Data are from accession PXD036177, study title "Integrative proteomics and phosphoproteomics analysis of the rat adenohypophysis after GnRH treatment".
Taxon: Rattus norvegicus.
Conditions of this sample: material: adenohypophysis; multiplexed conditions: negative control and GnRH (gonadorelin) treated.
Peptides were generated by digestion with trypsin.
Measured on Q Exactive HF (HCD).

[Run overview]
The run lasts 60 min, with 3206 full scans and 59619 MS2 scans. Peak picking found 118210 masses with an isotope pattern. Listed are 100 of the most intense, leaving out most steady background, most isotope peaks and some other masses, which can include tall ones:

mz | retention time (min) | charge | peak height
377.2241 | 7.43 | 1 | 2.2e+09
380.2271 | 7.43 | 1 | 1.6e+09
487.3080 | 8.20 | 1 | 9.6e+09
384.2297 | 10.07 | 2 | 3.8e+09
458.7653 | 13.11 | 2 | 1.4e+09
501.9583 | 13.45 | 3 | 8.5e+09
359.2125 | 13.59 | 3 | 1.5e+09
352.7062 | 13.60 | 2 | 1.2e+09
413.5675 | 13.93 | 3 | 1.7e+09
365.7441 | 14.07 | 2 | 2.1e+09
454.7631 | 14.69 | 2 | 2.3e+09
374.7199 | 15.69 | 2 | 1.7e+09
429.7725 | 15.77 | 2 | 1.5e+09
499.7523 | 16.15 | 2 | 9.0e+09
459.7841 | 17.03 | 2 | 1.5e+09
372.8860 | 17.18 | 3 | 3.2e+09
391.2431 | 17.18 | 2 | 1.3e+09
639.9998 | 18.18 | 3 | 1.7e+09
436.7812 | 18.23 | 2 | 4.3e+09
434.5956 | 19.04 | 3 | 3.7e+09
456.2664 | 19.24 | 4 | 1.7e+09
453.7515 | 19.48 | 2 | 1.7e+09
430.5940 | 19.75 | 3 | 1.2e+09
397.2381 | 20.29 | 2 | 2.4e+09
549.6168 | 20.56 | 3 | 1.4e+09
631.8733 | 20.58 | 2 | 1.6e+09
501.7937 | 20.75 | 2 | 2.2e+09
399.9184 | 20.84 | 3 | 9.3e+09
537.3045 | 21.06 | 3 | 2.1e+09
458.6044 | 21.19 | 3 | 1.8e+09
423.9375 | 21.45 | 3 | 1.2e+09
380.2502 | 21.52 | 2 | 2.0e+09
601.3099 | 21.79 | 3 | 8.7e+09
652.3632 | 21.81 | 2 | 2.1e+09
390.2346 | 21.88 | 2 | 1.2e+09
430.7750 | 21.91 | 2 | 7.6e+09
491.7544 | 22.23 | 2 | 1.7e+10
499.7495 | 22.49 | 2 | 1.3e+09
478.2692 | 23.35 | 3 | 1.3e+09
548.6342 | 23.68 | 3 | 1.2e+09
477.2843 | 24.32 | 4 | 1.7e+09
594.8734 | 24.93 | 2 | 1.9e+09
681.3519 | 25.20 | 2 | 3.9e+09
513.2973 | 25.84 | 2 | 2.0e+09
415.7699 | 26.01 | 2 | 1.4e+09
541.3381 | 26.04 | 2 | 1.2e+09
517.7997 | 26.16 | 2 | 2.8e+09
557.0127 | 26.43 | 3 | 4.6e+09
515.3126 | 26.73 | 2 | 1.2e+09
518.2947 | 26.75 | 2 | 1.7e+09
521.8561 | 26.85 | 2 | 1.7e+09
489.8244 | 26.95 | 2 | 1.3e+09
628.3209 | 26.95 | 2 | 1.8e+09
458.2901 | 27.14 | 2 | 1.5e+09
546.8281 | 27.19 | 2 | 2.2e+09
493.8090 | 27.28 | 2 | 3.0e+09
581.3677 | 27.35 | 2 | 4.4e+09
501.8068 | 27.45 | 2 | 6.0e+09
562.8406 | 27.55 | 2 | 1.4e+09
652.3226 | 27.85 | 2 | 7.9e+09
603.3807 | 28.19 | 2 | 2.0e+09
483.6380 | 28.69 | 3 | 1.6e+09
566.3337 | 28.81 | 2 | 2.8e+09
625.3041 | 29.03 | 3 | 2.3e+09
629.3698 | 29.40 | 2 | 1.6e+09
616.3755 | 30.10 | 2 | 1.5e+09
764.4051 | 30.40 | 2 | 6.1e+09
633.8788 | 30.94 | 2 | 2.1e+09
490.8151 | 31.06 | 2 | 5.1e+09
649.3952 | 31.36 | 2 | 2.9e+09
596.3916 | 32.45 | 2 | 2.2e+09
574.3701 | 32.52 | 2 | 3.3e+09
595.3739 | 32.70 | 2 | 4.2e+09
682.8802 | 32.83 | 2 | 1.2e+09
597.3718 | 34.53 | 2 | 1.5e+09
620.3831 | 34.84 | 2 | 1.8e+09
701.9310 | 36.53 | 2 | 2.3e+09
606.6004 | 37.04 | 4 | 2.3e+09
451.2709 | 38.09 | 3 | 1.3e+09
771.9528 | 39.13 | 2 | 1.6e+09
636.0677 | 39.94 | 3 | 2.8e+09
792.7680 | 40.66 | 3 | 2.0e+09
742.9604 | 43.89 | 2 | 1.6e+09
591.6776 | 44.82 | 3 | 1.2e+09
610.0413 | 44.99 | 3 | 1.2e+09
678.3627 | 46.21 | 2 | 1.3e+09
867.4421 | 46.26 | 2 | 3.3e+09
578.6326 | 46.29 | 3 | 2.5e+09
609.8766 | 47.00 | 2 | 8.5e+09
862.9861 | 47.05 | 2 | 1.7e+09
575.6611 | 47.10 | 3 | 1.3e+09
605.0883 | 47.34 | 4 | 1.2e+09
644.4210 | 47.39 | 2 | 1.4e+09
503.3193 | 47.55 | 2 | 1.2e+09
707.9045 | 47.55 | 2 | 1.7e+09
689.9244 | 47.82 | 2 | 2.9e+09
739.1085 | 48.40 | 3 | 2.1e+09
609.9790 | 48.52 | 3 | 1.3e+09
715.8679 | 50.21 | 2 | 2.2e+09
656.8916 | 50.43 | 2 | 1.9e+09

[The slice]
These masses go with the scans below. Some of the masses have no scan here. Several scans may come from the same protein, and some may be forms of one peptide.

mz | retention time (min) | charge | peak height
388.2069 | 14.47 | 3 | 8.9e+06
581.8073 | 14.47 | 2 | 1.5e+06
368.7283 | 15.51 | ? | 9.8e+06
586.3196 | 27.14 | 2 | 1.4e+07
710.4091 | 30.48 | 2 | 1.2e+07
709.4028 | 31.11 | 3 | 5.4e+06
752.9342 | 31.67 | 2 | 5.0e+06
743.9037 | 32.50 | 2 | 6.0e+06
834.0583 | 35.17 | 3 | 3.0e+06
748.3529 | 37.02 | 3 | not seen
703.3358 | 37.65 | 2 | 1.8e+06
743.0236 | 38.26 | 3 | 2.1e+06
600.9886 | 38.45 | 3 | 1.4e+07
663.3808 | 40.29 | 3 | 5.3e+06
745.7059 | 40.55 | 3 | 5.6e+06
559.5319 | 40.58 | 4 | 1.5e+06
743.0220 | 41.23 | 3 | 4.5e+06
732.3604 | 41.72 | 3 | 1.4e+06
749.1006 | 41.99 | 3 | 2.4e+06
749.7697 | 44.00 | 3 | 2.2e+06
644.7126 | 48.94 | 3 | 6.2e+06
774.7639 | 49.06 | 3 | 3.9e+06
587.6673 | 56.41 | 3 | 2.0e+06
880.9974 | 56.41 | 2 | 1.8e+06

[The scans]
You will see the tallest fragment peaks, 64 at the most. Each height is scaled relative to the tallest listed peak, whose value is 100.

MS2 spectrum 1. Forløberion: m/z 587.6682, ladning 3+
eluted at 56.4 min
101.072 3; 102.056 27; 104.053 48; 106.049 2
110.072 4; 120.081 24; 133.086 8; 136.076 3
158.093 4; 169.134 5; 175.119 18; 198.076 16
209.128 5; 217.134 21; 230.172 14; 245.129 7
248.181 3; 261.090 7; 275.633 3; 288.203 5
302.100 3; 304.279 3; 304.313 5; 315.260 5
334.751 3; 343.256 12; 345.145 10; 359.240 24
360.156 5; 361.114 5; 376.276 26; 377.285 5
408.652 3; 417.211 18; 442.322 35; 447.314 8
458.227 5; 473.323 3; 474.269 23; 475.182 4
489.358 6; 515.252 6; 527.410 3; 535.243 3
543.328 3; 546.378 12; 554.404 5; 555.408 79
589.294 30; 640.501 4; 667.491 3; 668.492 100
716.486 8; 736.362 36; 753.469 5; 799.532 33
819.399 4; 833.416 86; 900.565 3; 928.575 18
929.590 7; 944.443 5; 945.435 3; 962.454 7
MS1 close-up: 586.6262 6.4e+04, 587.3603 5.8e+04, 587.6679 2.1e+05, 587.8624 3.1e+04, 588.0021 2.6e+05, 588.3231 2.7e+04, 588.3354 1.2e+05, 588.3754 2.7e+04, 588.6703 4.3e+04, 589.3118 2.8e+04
Assigned peaks: 175.119 y1, 288.203 y2, 359.240 y3, 474.269 y4, 589.294 y5, 736.362 y6, 833.416 y7, 417.211 y7++, 962.454 y8, 343.256 b1, 442.322 b2, 555.408 b3, 668.492 b4, 799.532 b5, 928.575 b6, 158.093 y1-NH3, 944.443 y8-H2O, 945.435 y8-NH3, 315.260 a1, 527.410 a3, 640.501 a4, 217.134 internal PF-CO, 245.129 internal PF, 261.090 internal ME, 302.100 internal DDA, 360.156 internal PFD, 475.182 internal PFDD, 102.056 imm E, 104.053 imm M, 120.081 imm F, 230.172 whole tag
Sequence: (+229.16)-LVILMEPFDDALR
Reliability: 99%
From: Long-chain-fatty-acid--CoA ligase 6 (Acsl6, P33124)

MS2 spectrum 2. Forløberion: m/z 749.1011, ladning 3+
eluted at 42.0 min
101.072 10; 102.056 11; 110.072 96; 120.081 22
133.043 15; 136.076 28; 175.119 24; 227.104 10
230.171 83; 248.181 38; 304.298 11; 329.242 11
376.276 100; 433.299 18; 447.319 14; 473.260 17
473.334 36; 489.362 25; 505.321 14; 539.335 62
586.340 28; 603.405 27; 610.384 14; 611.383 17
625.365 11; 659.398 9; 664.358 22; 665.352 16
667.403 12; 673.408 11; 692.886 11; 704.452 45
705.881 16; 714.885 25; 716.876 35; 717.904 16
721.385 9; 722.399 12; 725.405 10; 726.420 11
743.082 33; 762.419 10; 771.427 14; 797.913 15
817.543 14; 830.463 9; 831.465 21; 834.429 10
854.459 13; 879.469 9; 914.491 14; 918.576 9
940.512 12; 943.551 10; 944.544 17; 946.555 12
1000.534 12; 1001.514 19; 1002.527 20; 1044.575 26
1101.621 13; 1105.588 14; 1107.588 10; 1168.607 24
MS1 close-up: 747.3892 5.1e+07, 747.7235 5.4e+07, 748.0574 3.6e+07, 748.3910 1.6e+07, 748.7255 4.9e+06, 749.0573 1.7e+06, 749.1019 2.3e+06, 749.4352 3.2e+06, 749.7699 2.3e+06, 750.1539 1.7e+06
Assigned peaks: 376.276 y1, 489.362 y2, 603.405 y3, 704.452 y4, 817.543 y5, 918.576 y6, 1101.621 b8, 664.358 b10++, 714.885 b11++, 771.427 b12++, 705.881 b11-H2O++, 762.419 b12-H2O++, 102.056 imm E, 230.171 whole tag
Sequence: (+229.16)-LRLESEGSPETLTNLK(+229.16)
Reliability: 90%
From: Very-long-chain (3R)-3-hydroxyacyl-CoA dehydratase (Hacd3, A6J5D7)

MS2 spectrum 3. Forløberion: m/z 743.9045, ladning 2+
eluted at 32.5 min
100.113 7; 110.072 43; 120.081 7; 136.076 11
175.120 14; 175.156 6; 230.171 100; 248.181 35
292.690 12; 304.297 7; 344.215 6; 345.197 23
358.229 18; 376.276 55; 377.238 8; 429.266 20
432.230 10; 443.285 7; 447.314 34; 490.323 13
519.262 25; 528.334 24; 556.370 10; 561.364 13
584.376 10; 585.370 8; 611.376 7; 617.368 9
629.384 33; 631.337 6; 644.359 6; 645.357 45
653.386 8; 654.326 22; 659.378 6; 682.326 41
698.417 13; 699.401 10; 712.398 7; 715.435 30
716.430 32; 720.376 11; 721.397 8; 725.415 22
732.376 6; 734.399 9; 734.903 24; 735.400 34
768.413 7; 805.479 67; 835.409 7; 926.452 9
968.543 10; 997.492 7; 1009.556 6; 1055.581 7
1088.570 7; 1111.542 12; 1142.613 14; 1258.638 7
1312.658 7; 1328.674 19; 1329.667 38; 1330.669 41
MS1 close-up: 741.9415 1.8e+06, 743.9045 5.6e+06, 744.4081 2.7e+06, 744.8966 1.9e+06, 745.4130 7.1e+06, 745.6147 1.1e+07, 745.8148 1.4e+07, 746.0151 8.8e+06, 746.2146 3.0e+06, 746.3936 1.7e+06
Assigned peaks: 376.276 y1, 490.323 y2, 561.364 y3, 805.479 y5, 968.543 y6, 1055.581 y7, 1142.613 y8, 345.197 b1, 432.230 b2, 519.262 b3, 682.326 b4, 926.452 b6, 997.492 b7, 1111.542 b8, 734.903 prec-H2O++, 735.400 prec-NH3++, 120.081 imm F, 136.076 imm Y, 230.171 whole tag
Sequence: (+229.16)-DSSYPFANK(+229.16)
Reliability: 99%
From: Zinc finger MYM-type containing 4 (Zmym4, A0A8I5YBQ0)

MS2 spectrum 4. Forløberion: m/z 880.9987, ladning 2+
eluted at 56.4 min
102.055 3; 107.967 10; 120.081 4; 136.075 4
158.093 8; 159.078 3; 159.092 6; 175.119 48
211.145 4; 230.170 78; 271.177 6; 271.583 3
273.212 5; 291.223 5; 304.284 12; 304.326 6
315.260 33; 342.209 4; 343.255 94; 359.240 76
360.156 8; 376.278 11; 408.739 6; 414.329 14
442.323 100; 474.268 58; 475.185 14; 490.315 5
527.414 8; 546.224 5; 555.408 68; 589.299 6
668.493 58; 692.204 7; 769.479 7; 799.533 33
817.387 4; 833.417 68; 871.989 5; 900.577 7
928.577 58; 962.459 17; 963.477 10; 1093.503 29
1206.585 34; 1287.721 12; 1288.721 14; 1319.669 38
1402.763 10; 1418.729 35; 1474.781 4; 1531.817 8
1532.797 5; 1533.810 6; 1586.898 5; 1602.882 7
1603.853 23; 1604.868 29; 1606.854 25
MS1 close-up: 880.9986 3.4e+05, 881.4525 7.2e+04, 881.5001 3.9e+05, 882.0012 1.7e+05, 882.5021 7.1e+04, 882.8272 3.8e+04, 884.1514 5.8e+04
The same neutral mass as scan 1, in a different charge state and at about the same time. Shared peaks include scan 1's b5, b6, y1, y3, y4, y5, y7 and y8.
Assigned peaks: 175.119 y1, 359.240 y3, 474.268 y4, 589.299 y5, 833.417 y7, 962.459 y8, 1093.503 y9, 1206.585 y10, 1319.669 y11, 1418.729 y12, 343.255 b1, 442.323 b2, 555.408 b3, 668.493 b4, 799.533 b5, 928.577 b6, 1287.721 b9, 1402.763 b10, 158.093 y1-NH3, 271.177 y2-NH3, 315.260 a1, 414.329 a2, 527.414 a3, 900.577 a6, 871.989 prec-H2O++, 360.156 internal PFD, 475.185 internal PFDD, 546.224 internal PFDDA, 102.055 imm E, 120.081 imm F, 230.170 whole tag, 1288.721 b9 isotope
Sequence: (+229.16)-LVILMEPFDDALR
Reliability: 99%
From: Long-chain-fatty-acid--CoA ligase 6 (Acsl6, P33124)

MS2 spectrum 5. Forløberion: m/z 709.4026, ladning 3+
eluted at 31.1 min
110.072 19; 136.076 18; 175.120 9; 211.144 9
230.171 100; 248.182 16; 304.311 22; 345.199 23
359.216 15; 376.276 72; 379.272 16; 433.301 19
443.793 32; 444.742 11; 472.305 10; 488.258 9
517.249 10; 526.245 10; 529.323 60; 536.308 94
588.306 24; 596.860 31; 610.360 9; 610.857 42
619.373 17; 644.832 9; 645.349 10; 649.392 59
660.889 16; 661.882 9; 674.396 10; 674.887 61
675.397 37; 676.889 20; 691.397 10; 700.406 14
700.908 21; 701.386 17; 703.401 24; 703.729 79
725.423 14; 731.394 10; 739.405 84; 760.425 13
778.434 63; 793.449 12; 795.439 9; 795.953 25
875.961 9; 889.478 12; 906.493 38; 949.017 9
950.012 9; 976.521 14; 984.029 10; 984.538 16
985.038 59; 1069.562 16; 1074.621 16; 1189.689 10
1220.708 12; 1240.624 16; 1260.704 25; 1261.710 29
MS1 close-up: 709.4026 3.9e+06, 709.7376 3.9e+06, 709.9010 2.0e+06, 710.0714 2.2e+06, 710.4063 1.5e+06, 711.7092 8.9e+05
Assigned peaks: 376.276 y1, 536.308 y2, 649.392 y3, 778.434 y4, 906.493 y5, 1069.562 y6, 1240.624 y8, 379.272 b3++, 443.793 b4++, 472.305 b5++, 529.323 b6++, 1220.708 b7, 610.857 b7++, 674.887 b8++, 739.405 b9++, 795.953 b10++, 875.961 b11++, 760.425 y4-H2O, 444.742 y5-H2O++, 703.401 prec-H2O+++, 703.729 prec-NH3+++, 136.076 imm Y, 230.171 whole tag
Sequence: (+229.16)-K(+229.16)GIEGNYQELC(+57.02)K(+229.16)
Reliability: 99%
From: Long-chain-fatty-acid--CoA ligase 6 (Acsl6, P33124)

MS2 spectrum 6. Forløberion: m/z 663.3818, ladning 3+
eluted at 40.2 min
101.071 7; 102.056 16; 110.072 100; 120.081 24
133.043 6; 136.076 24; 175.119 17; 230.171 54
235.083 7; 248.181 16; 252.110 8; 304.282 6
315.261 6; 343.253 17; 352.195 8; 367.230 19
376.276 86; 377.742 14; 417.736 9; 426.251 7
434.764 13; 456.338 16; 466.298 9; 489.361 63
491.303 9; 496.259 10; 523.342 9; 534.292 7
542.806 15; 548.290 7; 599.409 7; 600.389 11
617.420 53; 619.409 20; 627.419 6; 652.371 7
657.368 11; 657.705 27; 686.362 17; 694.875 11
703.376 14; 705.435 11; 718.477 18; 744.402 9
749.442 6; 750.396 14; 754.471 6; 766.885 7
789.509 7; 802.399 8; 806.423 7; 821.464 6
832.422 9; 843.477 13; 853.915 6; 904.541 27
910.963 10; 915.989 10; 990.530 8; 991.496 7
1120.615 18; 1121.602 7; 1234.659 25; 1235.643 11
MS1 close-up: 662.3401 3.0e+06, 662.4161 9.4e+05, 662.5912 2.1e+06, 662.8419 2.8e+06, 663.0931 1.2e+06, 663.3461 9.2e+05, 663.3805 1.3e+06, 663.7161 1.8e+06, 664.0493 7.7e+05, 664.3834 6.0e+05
Assigned peaks: 376.276 y1, 489.361 y2, 617.420 y3, 754.471 y4, 377.742 y4++, 434.764 y5++, 542.806 y7++, 766.885 y11++, 343.253 b1, 456.338 b2, 619.409 b3, 718.477 b4, 789.509 b5, 904.541 b6, 1120.615 b8, 1234.659 b9, 686.362 b10++, 750.396 b11++, 599.409 y3-H2O, 600.389 y3-NH3, 426.251 y5-NH3++, 534.292 y7-NH3++, 315.261 a1, 657.368 prec-H2O+++, 657.705 prec-NH3+++, 252.110 internal NH, 101.071 imm Q, 110.072 imm H, 136.076 imm Y, 230.171 whole tag
Sequence: (+229.16)-LLYVADTN(+0.98)NHQIK(+229.16)
Reliability: 95%
From: NHL repeat containing 2 (Nhlrc2, A0ABK0M4I3)

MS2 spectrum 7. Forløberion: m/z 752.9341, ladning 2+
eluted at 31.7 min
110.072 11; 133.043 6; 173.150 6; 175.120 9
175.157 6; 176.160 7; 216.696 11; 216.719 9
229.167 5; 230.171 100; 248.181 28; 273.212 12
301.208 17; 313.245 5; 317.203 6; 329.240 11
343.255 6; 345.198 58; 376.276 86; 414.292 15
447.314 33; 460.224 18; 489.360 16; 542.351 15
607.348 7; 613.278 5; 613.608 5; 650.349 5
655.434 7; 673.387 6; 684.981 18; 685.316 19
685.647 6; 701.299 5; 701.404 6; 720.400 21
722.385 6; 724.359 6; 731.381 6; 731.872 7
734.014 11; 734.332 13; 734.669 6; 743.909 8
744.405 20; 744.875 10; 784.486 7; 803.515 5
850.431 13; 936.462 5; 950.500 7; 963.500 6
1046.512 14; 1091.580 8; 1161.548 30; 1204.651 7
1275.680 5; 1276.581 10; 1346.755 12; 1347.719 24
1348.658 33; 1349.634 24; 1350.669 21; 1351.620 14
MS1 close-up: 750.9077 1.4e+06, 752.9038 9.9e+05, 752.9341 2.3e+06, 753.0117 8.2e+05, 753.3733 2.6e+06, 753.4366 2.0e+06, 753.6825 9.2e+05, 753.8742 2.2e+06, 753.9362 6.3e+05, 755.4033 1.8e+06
Assigned peaks: 376.276 y1, 650.349 y3, 850.431 y5, 1091.580 y7, 1204.651 y8, 301.208 b1, 414.292 b2, 542.351 b3, 655.434 b4, 273.212 a1, 133.043 imm C(cam), 230.171 whole tag
Sequence: (+229.16)-ALQIEAC(+57.02)NK(+229.16)
Reliability: 99%
From: Reversion-inducing-cysteine-rich protein with kazal motifs (Reck, A0A8I5ZRL0)

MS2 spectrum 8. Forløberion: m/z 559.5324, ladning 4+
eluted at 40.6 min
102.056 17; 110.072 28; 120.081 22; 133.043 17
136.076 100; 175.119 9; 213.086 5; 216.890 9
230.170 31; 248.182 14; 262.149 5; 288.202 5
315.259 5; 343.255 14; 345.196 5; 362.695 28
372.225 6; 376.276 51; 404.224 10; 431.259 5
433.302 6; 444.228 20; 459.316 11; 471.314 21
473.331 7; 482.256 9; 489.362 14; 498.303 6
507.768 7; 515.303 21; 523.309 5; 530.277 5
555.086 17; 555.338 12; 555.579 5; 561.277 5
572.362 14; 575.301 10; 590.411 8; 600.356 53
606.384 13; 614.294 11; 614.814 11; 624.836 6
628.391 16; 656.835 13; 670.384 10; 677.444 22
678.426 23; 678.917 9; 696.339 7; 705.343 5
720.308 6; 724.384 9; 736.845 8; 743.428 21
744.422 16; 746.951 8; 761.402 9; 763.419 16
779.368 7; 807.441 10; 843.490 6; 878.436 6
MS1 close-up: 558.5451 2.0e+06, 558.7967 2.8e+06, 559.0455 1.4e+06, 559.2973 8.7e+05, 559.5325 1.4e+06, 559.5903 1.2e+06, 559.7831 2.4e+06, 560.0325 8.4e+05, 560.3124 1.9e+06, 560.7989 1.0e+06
Assigned peaks: 376.276 y1, 523.309 y2, 670.384 y3, 807.441 y4, 404.224 y4++, 575.301 y7++, 656.835 y8++, 736.845 y9++, 343.255 b1, 471.314 b2, 600.356 b3, 763.419 b4, 459.316 y2-CH4SO, 606.384 y3-CH4SO, 372.225 y4-CH4SO++, 624.836 y8-CH4SO++, 315.259 a1, 572.362 a3, 102.056 imm E, 110.072 imm H, 120.081 imm F, 133.043 imm C(cam), 136.076 imm Y, 230.170 whole tag
Sequence: (+229.16)-IQEYC(+57.02)YDNIHFM(+15.99)K(+229.16)
Reliability: 99%
From: eIF5-mimic protein 2 (Bzw1, Q6P7P5)

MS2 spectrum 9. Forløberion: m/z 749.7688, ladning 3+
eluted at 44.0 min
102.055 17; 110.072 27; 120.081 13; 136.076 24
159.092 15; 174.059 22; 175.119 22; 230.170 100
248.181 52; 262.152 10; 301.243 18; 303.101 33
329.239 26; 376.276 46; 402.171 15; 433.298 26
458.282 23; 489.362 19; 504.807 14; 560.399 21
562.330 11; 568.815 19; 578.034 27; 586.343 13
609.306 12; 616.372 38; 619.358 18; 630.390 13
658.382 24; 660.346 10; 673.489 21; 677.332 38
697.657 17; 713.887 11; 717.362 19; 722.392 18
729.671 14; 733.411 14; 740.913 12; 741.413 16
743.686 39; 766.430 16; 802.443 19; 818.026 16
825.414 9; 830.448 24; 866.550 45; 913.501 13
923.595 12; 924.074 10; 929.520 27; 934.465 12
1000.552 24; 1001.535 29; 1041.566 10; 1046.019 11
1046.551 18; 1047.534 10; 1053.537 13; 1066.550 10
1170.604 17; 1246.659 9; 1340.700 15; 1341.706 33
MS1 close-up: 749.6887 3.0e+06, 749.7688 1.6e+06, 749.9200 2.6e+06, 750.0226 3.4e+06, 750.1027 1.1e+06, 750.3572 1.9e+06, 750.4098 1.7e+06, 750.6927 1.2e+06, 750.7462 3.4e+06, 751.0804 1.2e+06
Assigned peaks: 376.276 y1, 489.362 y2, 560.399 y3, 673.489 y4, 818.026 y10++, 866.550 y11++, 174.059 b1, 303.101 b2, 402.171 b3, 102.055 imm E, 110.072 imm H, 230.170 whole tag
Sequence: (+42.01)-MEVNPPK(+229.16)QEHLLALK(+229.16)
Reliability: 99%
From: Trafficking protein particle complex subunit 13 (Trappc13, Q5M887)

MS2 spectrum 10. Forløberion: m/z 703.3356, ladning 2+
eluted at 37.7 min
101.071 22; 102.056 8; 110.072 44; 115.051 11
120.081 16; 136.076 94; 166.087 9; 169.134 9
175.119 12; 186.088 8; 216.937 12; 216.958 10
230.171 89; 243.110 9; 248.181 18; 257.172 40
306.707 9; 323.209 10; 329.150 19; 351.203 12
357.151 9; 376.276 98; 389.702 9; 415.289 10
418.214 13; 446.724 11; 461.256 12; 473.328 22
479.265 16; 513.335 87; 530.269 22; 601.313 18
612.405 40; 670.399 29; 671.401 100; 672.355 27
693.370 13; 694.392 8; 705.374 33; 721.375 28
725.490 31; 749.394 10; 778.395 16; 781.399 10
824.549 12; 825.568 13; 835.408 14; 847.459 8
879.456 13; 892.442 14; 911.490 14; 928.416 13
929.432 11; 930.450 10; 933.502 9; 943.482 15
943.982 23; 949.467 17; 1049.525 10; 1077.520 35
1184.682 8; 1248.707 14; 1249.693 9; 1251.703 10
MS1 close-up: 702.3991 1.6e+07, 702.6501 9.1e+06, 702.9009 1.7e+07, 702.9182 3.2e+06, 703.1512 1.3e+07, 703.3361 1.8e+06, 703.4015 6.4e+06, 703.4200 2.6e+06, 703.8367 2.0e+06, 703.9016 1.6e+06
Assigned peaks: 166.087 y1, 329.150 y2, 461.256 b3, 721.375 b5, 778.395 b6, 835.408 b7, 892.442 b8, 949.467 b9, 1077.520 b10, 1049.525 a10, 101.071 imm Q, 120.081 imm F, 136.076 imm Y, 230.171 whole tag
Sequence: (+229.16)-SSGPYGGGGQYF
Reliability: 95%
From: Heterogeneous nuclear ribonucleoprotein A1 (Hnrnpa1, P04256)

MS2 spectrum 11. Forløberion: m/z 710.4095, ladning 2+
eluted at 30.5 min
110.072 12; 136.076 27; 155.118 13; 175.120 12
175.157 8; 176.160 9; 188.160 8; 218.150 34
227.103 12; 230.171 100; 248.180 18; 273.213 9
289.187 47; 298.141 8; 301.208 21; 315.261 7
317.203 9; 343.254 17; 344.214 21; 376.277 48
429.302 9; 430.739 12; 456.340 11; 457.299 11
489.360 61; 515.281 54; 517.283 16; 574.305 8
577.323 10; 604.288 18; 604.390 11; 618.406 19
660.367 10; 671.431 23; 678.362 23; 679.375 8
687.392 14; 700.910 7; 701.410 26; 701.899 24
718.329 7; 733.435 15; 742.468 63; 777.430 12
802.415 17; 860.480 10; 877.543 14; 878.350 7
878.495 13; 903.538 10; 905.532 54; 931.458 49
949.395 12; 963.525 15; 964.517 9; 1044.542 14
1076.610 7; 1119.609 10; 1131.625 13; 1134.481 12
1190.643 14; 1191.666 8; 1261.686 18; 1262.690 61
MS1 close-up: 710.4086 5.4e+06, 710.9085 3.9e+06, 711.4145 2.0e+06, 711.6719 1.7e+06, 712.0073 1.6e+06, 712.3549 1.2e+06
Assigned peaks: 376.277 y1, 489.360 y2, 604.390 y3, 733.435 y4, 903.538 y6, 1119.609 y8, 301.208 b1, 517.283 b3, 574.305 b4, 687.392 b5, 931.458 b7, 1044.542 b8, 273.213 a1, 701.410 prec-H2O++, 701.899 prec-NH3++, 230.171 whole tag
Sequence: (+229.16)-ASEGIEDIK(+229.16)
Reliability: 99%
From: Zinc finger MYM-type containing 4 (Zmym4, A0A8I5YBQ0)

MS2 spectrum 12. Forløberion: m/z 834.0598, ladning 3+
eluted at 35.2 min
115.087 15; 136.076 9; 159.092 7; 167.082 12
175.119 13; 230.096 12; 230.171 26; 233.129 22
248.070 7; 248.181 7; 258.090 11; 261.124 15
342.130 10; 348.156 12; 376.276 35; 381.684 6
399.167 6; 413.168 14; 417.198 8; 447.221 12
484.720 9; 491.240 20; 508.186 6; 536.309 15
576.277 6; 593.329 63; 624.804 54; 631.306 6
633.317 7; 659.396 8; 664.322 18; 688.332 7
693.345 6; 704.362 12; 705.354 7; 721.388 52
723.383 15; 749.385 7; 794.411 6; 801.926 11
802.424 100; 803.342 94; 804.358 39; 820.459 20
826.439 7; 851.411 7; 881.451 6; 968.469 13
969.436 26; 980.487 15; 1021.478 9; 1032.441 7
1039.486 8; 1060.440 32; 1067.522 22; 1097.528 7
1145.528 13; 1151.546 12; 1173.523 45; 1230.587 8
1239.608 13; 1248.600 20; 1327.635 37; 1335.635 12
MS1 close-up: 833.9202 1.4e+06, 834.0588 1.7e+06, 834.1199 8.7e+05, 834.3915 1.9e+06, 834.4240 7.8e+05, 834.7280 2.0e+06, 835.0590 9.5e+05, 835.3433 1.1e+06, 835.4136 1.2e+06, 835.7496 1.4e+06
Assigned peaks: 376.276 y1, 536.309 y2, 593.329 y3, 721.388 y4, 820.459 y5, 980.487 y6, 1067.522 y7, 1230.587 y8, 1327.635 y9, 664.322 y9++, 447.221 b2, 631.306 b4, 688.332 b5, 1060.440 b8, 1173.523 b9, 704.362 y4-NH3, 1032.441 a8, 1145.528 a9, 230.096 internal C(+57.02)P-CO, 233.129 internal PY-CO, 248.070 internal SC(+57.02), 258.090 internal C(+57.02)P, 261.124 internal PY, 348.156 internal PYS, 508.186 internal PYSC(+57.02), 136.076 imm Y, 230.171 whole tag
Sequence: (+229.16)-GC(+57.02)PSGDPC(+57.02)LPYSC(+57.02)VQGC(+57.02)K(+229.16)
Reliability: 99%
From: Reversion-inducing-cysteine-rich protein with kazal motifs (Reck, A0A8I5ZRL0)

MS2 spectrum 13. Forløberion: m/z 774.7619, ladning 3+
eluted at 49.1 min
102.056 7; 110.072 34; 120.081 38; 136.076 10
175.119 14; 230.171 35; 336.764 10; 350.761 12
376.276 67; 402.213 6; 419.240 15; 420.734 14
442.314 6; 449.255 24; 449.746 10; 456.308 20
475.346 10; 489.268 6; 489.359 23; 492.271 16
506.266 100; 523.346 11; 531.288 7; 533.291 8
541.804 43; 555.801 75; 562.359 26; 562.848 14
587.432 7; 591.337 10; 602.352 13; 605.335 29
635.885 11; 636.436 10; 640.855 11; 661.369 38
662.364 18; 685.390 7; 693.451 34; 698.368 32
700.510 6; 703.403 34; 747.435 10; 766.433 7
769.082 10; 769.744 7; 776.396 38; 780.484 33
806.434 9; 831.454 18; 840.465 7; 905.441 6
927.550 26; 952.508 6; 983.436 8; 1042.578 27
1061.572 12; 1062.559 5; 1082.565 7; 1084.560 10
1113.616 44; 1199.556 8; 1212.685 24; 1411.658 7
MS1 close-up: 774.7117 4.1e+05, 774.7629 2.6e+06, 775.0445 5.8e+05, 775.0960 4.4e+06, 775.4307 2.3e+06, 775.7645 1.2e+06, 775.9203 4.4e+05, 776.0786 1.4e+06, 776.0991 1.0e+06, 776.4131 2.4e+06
Assigned peaks: 376.276 y1, 489.359 y2, 636.436 y3, 693.451 y4, 780.484 y5, 927.550 y6, 1042.578 y7, 1113.616 y8, 1212.685 y9, 489.268 b3, 602.352 b4, 703.403 b5, 840.465 b6, 420.734 b6++, 506.266 b8++, 555.801 b9++, 605.335 b10++, 640.855 b11++, 698.368 b12++, 685.390 b5-H2O, 769.082 prec-NH3+++, 110.072 imm H, 120.081 imm F, 230.171 whole tag
Sequence: (+229.16)-GAMLTHGNVVADFSGFLK(+229.16)
Reliability: 99%
From: Long-chain-fatty-acid--CoA ligase 6 (Acsl6, P33124)

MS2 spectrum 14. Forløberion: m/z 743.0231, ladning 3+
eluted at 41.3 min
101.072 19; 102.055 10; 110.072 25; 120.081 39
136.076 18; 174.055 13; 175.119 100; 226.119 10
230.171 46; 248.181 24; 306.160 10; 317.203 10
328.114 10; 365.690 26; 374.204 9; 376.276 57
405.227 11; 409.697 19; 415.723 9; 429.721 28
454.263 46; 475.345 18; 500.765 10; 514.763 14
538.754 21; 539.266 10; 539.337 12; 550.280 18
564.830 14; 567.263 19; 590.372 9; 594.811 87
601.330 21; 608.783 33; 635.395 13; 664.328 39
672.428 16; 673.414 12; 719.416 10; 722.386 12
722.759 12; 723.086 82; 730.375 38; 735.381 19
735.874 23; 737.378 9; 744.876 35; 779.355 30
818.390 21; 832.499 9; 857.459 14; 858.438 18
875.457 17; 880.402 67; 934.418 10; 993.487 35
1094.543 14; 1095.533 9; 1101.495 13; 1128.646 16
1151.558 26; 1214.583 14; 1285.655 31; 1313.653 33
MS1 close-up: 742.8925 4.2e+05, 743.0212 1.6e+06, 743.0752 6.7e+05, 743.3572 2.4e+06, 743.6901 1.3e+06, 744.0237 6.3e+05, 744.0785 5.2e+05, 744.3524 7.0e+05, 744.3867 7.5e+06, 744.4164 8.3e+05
Assigned peaks: 175.119 y1, 306.160 y2, 405.227 y3, 664.328 y5, 779.355 y6, 880.402 y7, 993.487 y8, 1094.543 y9, 1151.558 y10, 317.203 b1, 454.263 b2, 601.330 b3, 730.375 b4, 365.690 b4++, 858.438 b5, 429.721 b5++, 538.754 b6++, 567.263 b7++, 608.783 b8-H2O++, 101.072 imm Q, 102.055 imm E, 110.072 imm H, 120.081 imm F, 230.171 whole tag
Sequence: (+229.16)-SHFEQW(+31.99)GTLTDC(+57.02)VVMR
Reliability: 90%
From: Heterogeneous nuclear ribonucleoprotein A1 (Hnrnpa1, P04256)

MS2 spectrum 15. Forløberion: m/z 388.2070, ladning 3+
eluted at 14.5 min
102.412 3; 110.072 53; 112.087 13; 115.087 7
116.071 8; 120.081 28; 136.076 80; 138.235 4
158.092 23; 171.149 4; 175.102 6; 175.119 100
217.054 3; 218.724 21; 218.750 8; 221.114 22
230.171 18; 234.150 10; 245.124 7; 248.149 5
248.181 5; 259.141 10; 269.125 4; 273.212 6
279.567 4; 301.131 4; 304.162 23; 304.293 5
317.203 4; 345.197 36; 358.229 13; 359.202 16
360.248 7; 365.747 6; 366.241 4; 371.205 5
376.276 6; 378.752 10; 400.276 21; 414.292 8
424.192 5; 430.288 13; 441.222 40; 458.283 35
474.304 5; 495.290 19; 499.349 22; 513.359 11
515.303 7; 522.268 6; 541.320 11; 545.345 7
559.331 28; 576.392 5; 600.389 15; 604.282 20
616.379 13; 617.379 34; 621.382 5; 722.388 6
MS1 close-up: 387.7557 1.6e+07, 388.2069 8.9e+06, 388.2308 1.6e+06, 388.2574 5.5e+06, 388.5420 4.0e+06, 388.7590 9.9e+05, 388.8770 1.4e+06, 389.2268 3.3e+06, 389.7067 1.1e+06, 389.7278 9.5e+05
Assigned peaks: 175.119 y1, 304.162 y2, 441.222 y3, 221.114 y3++, 604.282 y4, 345.197 b1, 458.283 b2, 559.331 b3, 722.388 b4, 158.092 y1-NH3, 424.192 y3-NH3, 541.320 b3-H2O, 317.203 a1, 430.288 a2, 301.131 internal YH, 110.072 imm H, 112.087 imm R-NH3, 136.076 imm Y, 230.171 whole tag
Sequence: (+229.16)-DLTYHER
Reliability: 99%
From: Zinc finger MYM-type containing 4 (Zmym4, A0A8I5YBQ0)

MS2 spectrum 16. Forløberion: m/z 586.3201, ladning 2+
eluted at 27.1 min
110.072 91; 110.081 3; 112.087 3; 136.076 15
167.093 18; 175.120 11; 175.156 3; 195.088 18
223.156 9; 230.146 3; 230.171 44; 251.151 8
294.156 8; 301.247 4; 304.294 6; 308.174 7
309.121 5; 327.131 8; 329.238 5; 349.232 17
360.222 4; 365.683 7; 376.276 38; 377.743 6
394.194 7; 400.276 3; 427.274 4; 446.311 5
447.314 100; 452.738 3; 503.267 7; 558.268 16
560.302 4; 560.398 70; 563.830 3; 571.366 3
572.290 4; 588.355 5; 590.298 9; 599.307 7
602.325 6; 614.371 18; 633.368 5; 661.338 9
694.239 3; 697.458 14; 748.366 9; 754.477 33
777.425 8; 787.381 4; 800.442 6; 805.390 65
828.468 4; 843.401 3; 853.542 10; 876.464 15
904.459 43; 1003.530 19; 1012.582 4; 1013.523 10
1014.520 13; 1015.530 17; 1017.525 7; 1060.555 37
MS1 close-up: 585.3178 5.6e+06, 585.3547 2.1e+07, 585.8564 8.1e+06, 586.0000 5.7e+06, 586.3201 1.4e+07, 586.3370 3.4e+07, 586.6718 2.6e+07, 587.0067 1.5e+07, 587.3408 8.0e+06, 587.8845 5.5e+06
Assigned peaks: 175.120 y1, 558.268 y4, 843.401 y7, 329.238 b1, 400.276 b2, 614.371 b4, 301.247 a1, 112.087 imm R-NH3, 136.076 imm Y, 230.171 whole tag
Sequence: (+229.16)-VAVDYYGR
Reliability: 90%
From: Reversion-inducing-cysteine-rich protein with kazal motifs (Reck, A0A8I5ZRL0)
Probably co-isolated: (+229.16)-GSESASGVVGHLAK(+229.16), 3+, precursor 586.34. Ions: 376.276 y1, 447.314 y2, 503.267 b3, 560.398 y3, 590.298 b4, 661.338 b5, 697.458 y4, 748.366 b6, 754.477 y5, 805.390 b7, 853.542 y6, 904.459 b8, 1003.530 b9, 1060.555 b10

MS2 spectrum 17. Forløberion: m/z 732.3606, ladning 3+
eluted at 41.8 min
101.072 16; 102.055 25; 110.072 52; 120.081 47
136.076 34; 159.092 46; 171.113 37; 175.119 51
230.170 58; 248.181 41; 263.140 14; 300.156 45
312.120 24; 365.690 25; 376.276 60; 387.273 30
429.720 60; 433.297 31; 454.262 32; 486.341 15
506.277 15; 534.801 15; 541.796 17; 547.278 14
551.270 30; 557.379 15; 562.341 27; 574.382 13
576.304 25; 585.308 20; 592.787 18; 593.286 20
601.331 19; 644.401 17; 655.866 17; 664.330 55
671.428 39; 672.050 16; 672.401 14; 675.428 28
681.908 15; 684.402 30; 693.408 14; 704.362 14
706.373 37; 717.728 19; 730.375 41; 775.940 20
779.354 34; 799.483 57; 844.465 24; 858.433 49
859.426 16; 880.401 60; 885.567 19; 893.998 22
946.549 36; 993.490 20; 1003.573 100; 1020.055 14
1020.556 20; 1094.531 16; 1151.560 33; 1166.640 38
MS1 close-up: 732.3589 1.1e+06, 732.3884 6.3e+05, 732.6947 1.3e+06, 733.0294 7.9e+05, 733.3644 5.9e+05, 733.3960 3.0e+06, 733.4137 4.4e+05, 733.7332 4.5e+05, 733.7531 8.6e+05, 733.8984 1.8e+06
Compared with scan 14, the neutral mass is about 31.99 Da lighter. Recurring here: that scan's b5++, y1, y5, y6, y7, y8, y9 and y10. Shifted by that mass, divided by the ion's charge: scan 14's b7++ to 551.270.
Assigned peaks: 175.119 y1, 664.330 y5, 779.354 y6, 880.401 y7, 993.490 y8, 1094.531 y9, 1151.560 y10, 454.262 b2, 601.331 b3, 730.375 b4, 365.690 b4++, 858.433 b5, 429.720 b5++, 551.270 b7++, 592.787 b8-H2O++, 593.286 b8-NH3++, 101.072 imm Q, 102.055 imm E, 110.072 imm H, 120.081 imm F, 159.092 imm W, 230.170 whole tag
Sequence: (+229.16)-SHFEQWGTLTDC(+57.02)VVMR
Reliability: 99%
From: Heterogeneous nuclear ribonucleoprotein A1 (Hnrnpa1, P04256)

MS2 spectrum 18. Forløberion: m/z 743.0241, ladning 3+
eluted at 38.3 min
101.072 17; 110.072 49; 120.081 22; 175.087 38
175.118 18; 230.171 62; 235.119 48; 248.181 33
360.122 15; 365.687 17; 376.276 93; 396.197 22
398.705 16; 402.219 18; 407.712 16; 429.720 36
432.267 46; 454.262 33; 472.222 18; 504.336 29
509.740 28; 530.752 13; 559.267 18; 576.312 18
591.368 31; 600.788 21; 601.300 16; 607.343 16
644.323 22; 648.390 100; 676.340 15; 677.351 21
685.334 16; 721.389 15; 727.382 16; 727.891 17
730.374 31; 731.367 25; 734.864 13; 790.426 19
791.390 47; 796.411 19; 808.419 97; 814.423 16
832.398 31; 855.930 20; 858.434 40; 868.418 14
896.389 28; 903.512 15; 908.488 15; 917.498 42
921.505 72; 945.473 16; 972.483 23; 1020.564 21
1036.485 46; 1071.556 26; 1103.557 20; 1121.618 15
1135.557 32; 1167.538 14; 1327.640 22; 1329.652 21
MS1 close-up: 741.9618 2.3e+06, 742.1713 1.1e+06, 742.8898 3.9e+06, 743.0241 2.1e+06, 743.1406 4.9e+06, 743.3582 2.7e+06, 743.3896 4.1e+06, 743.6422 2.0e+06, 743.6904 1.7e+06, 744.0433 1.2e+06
Assigned peaks: 175.118 y1, 896.389 y7, 1167.538 y10, 454.262 b2, 730.374 b4, 365.687 b4++, 858.434 b5, 429.720 b5++, 530.752 b6++, 559.267 b7++, 832.398 y7-CH4SO, 600.788 b8-H2O++, 101.072 imm Q, 110.072 imm H, 120.081 imm F, 230.171 whole tag
Sequence: (+229.16)-SHFEQW(+15.99)GTLTDC(+57.02)VVM(+15.99)R
Reliability: 40%
From: Heterogeneous nuclear ribonucleoprotein A1 (Hnrnpa1, P04256), if the peptide is right

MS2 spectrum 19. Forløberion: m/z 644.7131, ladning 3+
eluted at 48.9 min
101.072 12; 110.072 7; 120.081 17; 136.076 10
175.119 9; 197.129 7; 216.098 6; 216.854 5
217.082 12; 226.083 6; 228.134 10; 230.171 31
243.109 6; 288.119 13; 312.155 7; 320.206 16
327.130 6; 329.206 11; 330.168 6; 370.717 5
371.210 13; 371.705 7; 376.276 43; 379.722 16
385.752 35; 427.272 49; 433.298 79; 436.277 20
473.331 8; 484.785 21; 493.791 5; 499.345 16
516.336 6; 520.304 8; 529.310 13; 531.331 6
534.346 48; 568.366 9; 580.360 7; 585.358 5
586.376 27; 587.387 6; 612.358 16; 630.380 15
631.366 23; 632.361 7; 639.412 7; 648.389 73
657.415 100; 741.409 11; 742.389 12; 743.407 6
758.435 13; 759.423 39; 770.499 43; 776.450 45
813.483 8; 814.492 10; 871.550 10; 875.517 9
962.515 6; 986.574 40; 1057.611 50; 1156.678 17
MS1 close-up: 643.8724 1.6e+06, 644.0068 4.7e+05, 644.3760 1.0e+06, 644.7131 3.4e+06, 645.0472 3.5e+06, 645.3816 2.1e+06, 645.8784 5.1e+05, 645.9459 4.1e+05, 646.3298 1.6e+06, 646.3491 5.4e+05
Assigned peaks: 376.276 y1, 433.298 y2, 534.346 y3, 648.389 y4, 776.450 y5, 875.517 y6, 499.345 b3, 586.376 b4, 657.415 b5, 770.499 b6, 871.550 b7, 986.574 b8, 1057.611 b9, 1156.678 b10, 516.336 y3-H2O, 630.380 y4-H2O, 631.366 y4-NH3, 758.435 y5-H2O, 759.423 y5-NH3, 379.722 y5-H2O++, 568.366 b4-H2O, 216.098 internal NT, 217.082 internal TN(+0.98), 228.134 internal VQ, 243.109 internal QN, 288.119 internal TN(+0.98)A, 312.155 internal LTN(+0.98)-H2O, 330.168 internal LTN(+0.98), 101.072 imm Q, 230.171 whole tag
Sequence: (+229.16)-GVLSALTN(+0.98)AVQNTGK(+229.16)
Reliability: 99%
From: Family with sequence similarity 114, member A1 (Fam114a1, A0A8I5ZXD6)

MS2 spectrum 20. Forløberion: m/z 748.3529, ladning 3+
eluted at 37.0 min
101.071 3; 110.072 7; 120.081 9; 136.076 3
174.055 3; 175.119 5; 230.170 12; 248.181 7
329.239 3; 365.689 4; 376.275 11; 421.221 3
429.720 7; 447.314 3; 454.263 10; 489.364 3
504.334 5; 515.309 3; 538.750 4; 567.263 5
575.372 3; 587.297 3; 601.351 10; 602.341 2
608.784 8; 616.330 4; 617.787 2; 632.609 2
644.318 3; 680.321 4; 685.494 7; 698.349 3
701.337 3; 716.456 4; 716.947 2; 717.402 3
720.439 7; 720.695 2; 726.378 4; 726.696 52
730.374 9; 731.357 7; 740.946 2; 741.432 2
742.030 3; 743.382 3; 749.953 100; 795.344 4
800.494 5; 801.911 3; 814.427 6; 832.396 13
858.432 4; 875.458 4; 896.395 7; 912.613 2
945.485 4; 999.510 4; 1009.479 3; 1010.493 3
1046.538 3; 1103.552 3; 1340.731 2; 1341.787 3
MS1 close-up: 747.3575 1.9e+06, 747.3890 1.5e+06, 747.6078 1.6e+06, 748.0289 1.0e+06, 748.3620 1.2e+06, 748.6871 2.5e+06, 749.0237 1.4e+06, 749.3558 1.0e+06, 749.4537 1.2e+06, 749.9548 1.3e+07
Relative to scan 14, the neutral mass is about 15.99 Da heavier. The peaks in common include that scan's b2, b4, b4++, b5, b5++, b6++, b7++ and y1. Shifted by that mass: that scan's y3 to 421.221, y5 to 680.321, y6 to 795.344, y7 to 896.395, y8 to 1009.479.
Assigned peaks: 175.119 y1, 421.221 y3, 680.321 y5, 795.344 y6, 896.395 y7, 1009.479 y8, 454.263 b2, 730.374 b4, 365.689 b4++, 858.432 b5, 429.720 b5++, 538.750 b6++, 567.263 b7++, 617.787 b8++, 832.396 y7-CH4SO, 945.485 y8-CH4SO, 1103.552 y10-CH4SO, 608.784 b8-H2O++, 101.071 imm Q, 110.072 imm H, 120.081 imm F, 230.170 whole tag
Sequence: (+229.16)-SHFEQW(+31.99)GTLTDC(+57.02)VVM(+15.99)R
Reliability: 90%
From: Heterogeneous nuclear ribonucleoprotein A1 (Hnrnpa1, P04256)

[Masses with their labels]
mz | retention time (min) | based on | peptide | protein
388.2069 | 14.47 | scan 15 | (+229.16)-DLTYHER | Zmym4
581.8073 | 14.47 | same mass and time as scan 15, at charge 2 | (+229.16)-DLTYHER | Zmym4
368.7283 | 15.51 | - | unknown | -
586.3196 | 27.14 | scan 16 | (+229.16)-VAVDYYGR | Reck
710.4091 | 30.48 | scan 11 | (+229.16)-ASEGIEDIK(+229.16) | Zmym4
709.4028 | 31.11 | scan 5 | (+229.16)-K(+229.16)GIEGNYQELC(+57.02)K(+229.16) | Acsl6
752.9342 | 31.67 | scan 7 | (+229.16)-ALQIEAC(+57.02)NK(+229.16) | Reck
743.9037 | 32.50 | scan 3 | (+229.16)-DSSYPFANK(+229.16) | Zmym4
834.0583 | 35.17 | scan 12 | (+229.16)-GC(+57.02)PSGDPC(+57.02)LPYSC(+57.02)VQGC(+57.02)K(+229.16) | Reck
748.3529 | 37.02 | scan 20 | (+229.16)-SHFEQW(+31.99)GTLTDC(+57.02)VVM(+15.99)R | Hnrnpa1
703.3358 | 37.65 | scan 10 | (+229.16)-SSGPYGGGGQYF | Hnrnpa1
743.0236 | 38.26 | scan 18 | (+229.16)-SHFEQW(+15.99)GTLTDC(+57.02)VVM(+15.99)R (only a guess) | Hnrnpa1, if the peptide is right
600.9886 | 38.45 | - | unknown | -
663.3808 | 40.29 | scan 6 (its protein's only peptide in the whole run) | (+229.16)-LLYVADTN(+0.98)NHQIK(+229.16) | Nhlrc2 (rests on one peptide)
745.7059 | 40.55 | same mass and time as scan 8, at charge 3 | (+229.16)-IQEYC(+57.02)YDNIHFM(+15.99)K(+229.16) | Bzw1
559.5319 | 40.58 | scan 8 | (+229.16)-IQEYC(+57.02)YDNIHFM(+15.99)K(+229.16) | Bzw1
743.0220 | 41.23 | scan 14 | (+229.16)-SHFEQW(+31.99)GTLTDC(+57.02)VVMR | Hnrnpa1
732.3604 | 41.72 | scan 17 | (+229.16)-SHFEQWGTLTDC(+57.02)VVMR | Hnrnpa1
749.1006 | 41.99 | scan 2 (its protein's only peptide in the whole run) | (+229.16)-LRLESEGSPETLTNLK(+229.16) | Hacd3 (rests on one peptide)
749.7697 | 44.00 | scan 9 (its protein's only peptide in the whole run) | (+42.01)-MEVNPPK(+229.16)QEHLLALK(+229.16) | Trappc13 (rests on one peptide)
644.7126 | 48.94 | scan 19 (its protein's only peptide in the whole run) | (+229.16)-GVLSALTN(+0.98)AVQNTGK(+229.16) | Fam114a1 (rests on one peptide)
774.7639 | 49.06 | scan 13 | (+229.16)-GAMLTHGNVVADFSGFLK(+229.16) | Acsl6
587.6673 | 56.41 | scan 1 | (+229.16)-LVILMEPFDDALR | Acsl6
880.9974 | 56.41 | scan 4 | (+229.16)-LVILMEPFDDALR | Acsl6

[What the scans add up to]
- Scans 1, 4, 5 and 13: 3 peptides of Long-chain-fatty-acid--CoA ligase 6 (Acsl6, P33124). These scans cover residues 223-235, 285-302 and 615-626 of its 697 residues.
- Scans 3, 11 and 15: 3 peptides of Zinc finger MYM-type containing 4 (Zmym4, A0A8I5YBQ0). These scans cover residues 178-184, 229-237 and 1033-1041 of its 1556 residues.
- Scans 7, 12 and 16: 3 peptides of Reversion-inducing-cysteine-rich protein with kazal motifs (Reck, A0A8I5ZRL0). These scans cover residues 538-555, 806-813 and 923-931 of its 999 residues.
- Scans 10, 14, 17 and 20: 2 peptides of Heterogeneous nuclear ribonucleoprotein A1 (Hnrnpa1, P04256). These scans cover residues 32-47 and 285-296 of its 320 residues. Scan 18 may belong here too.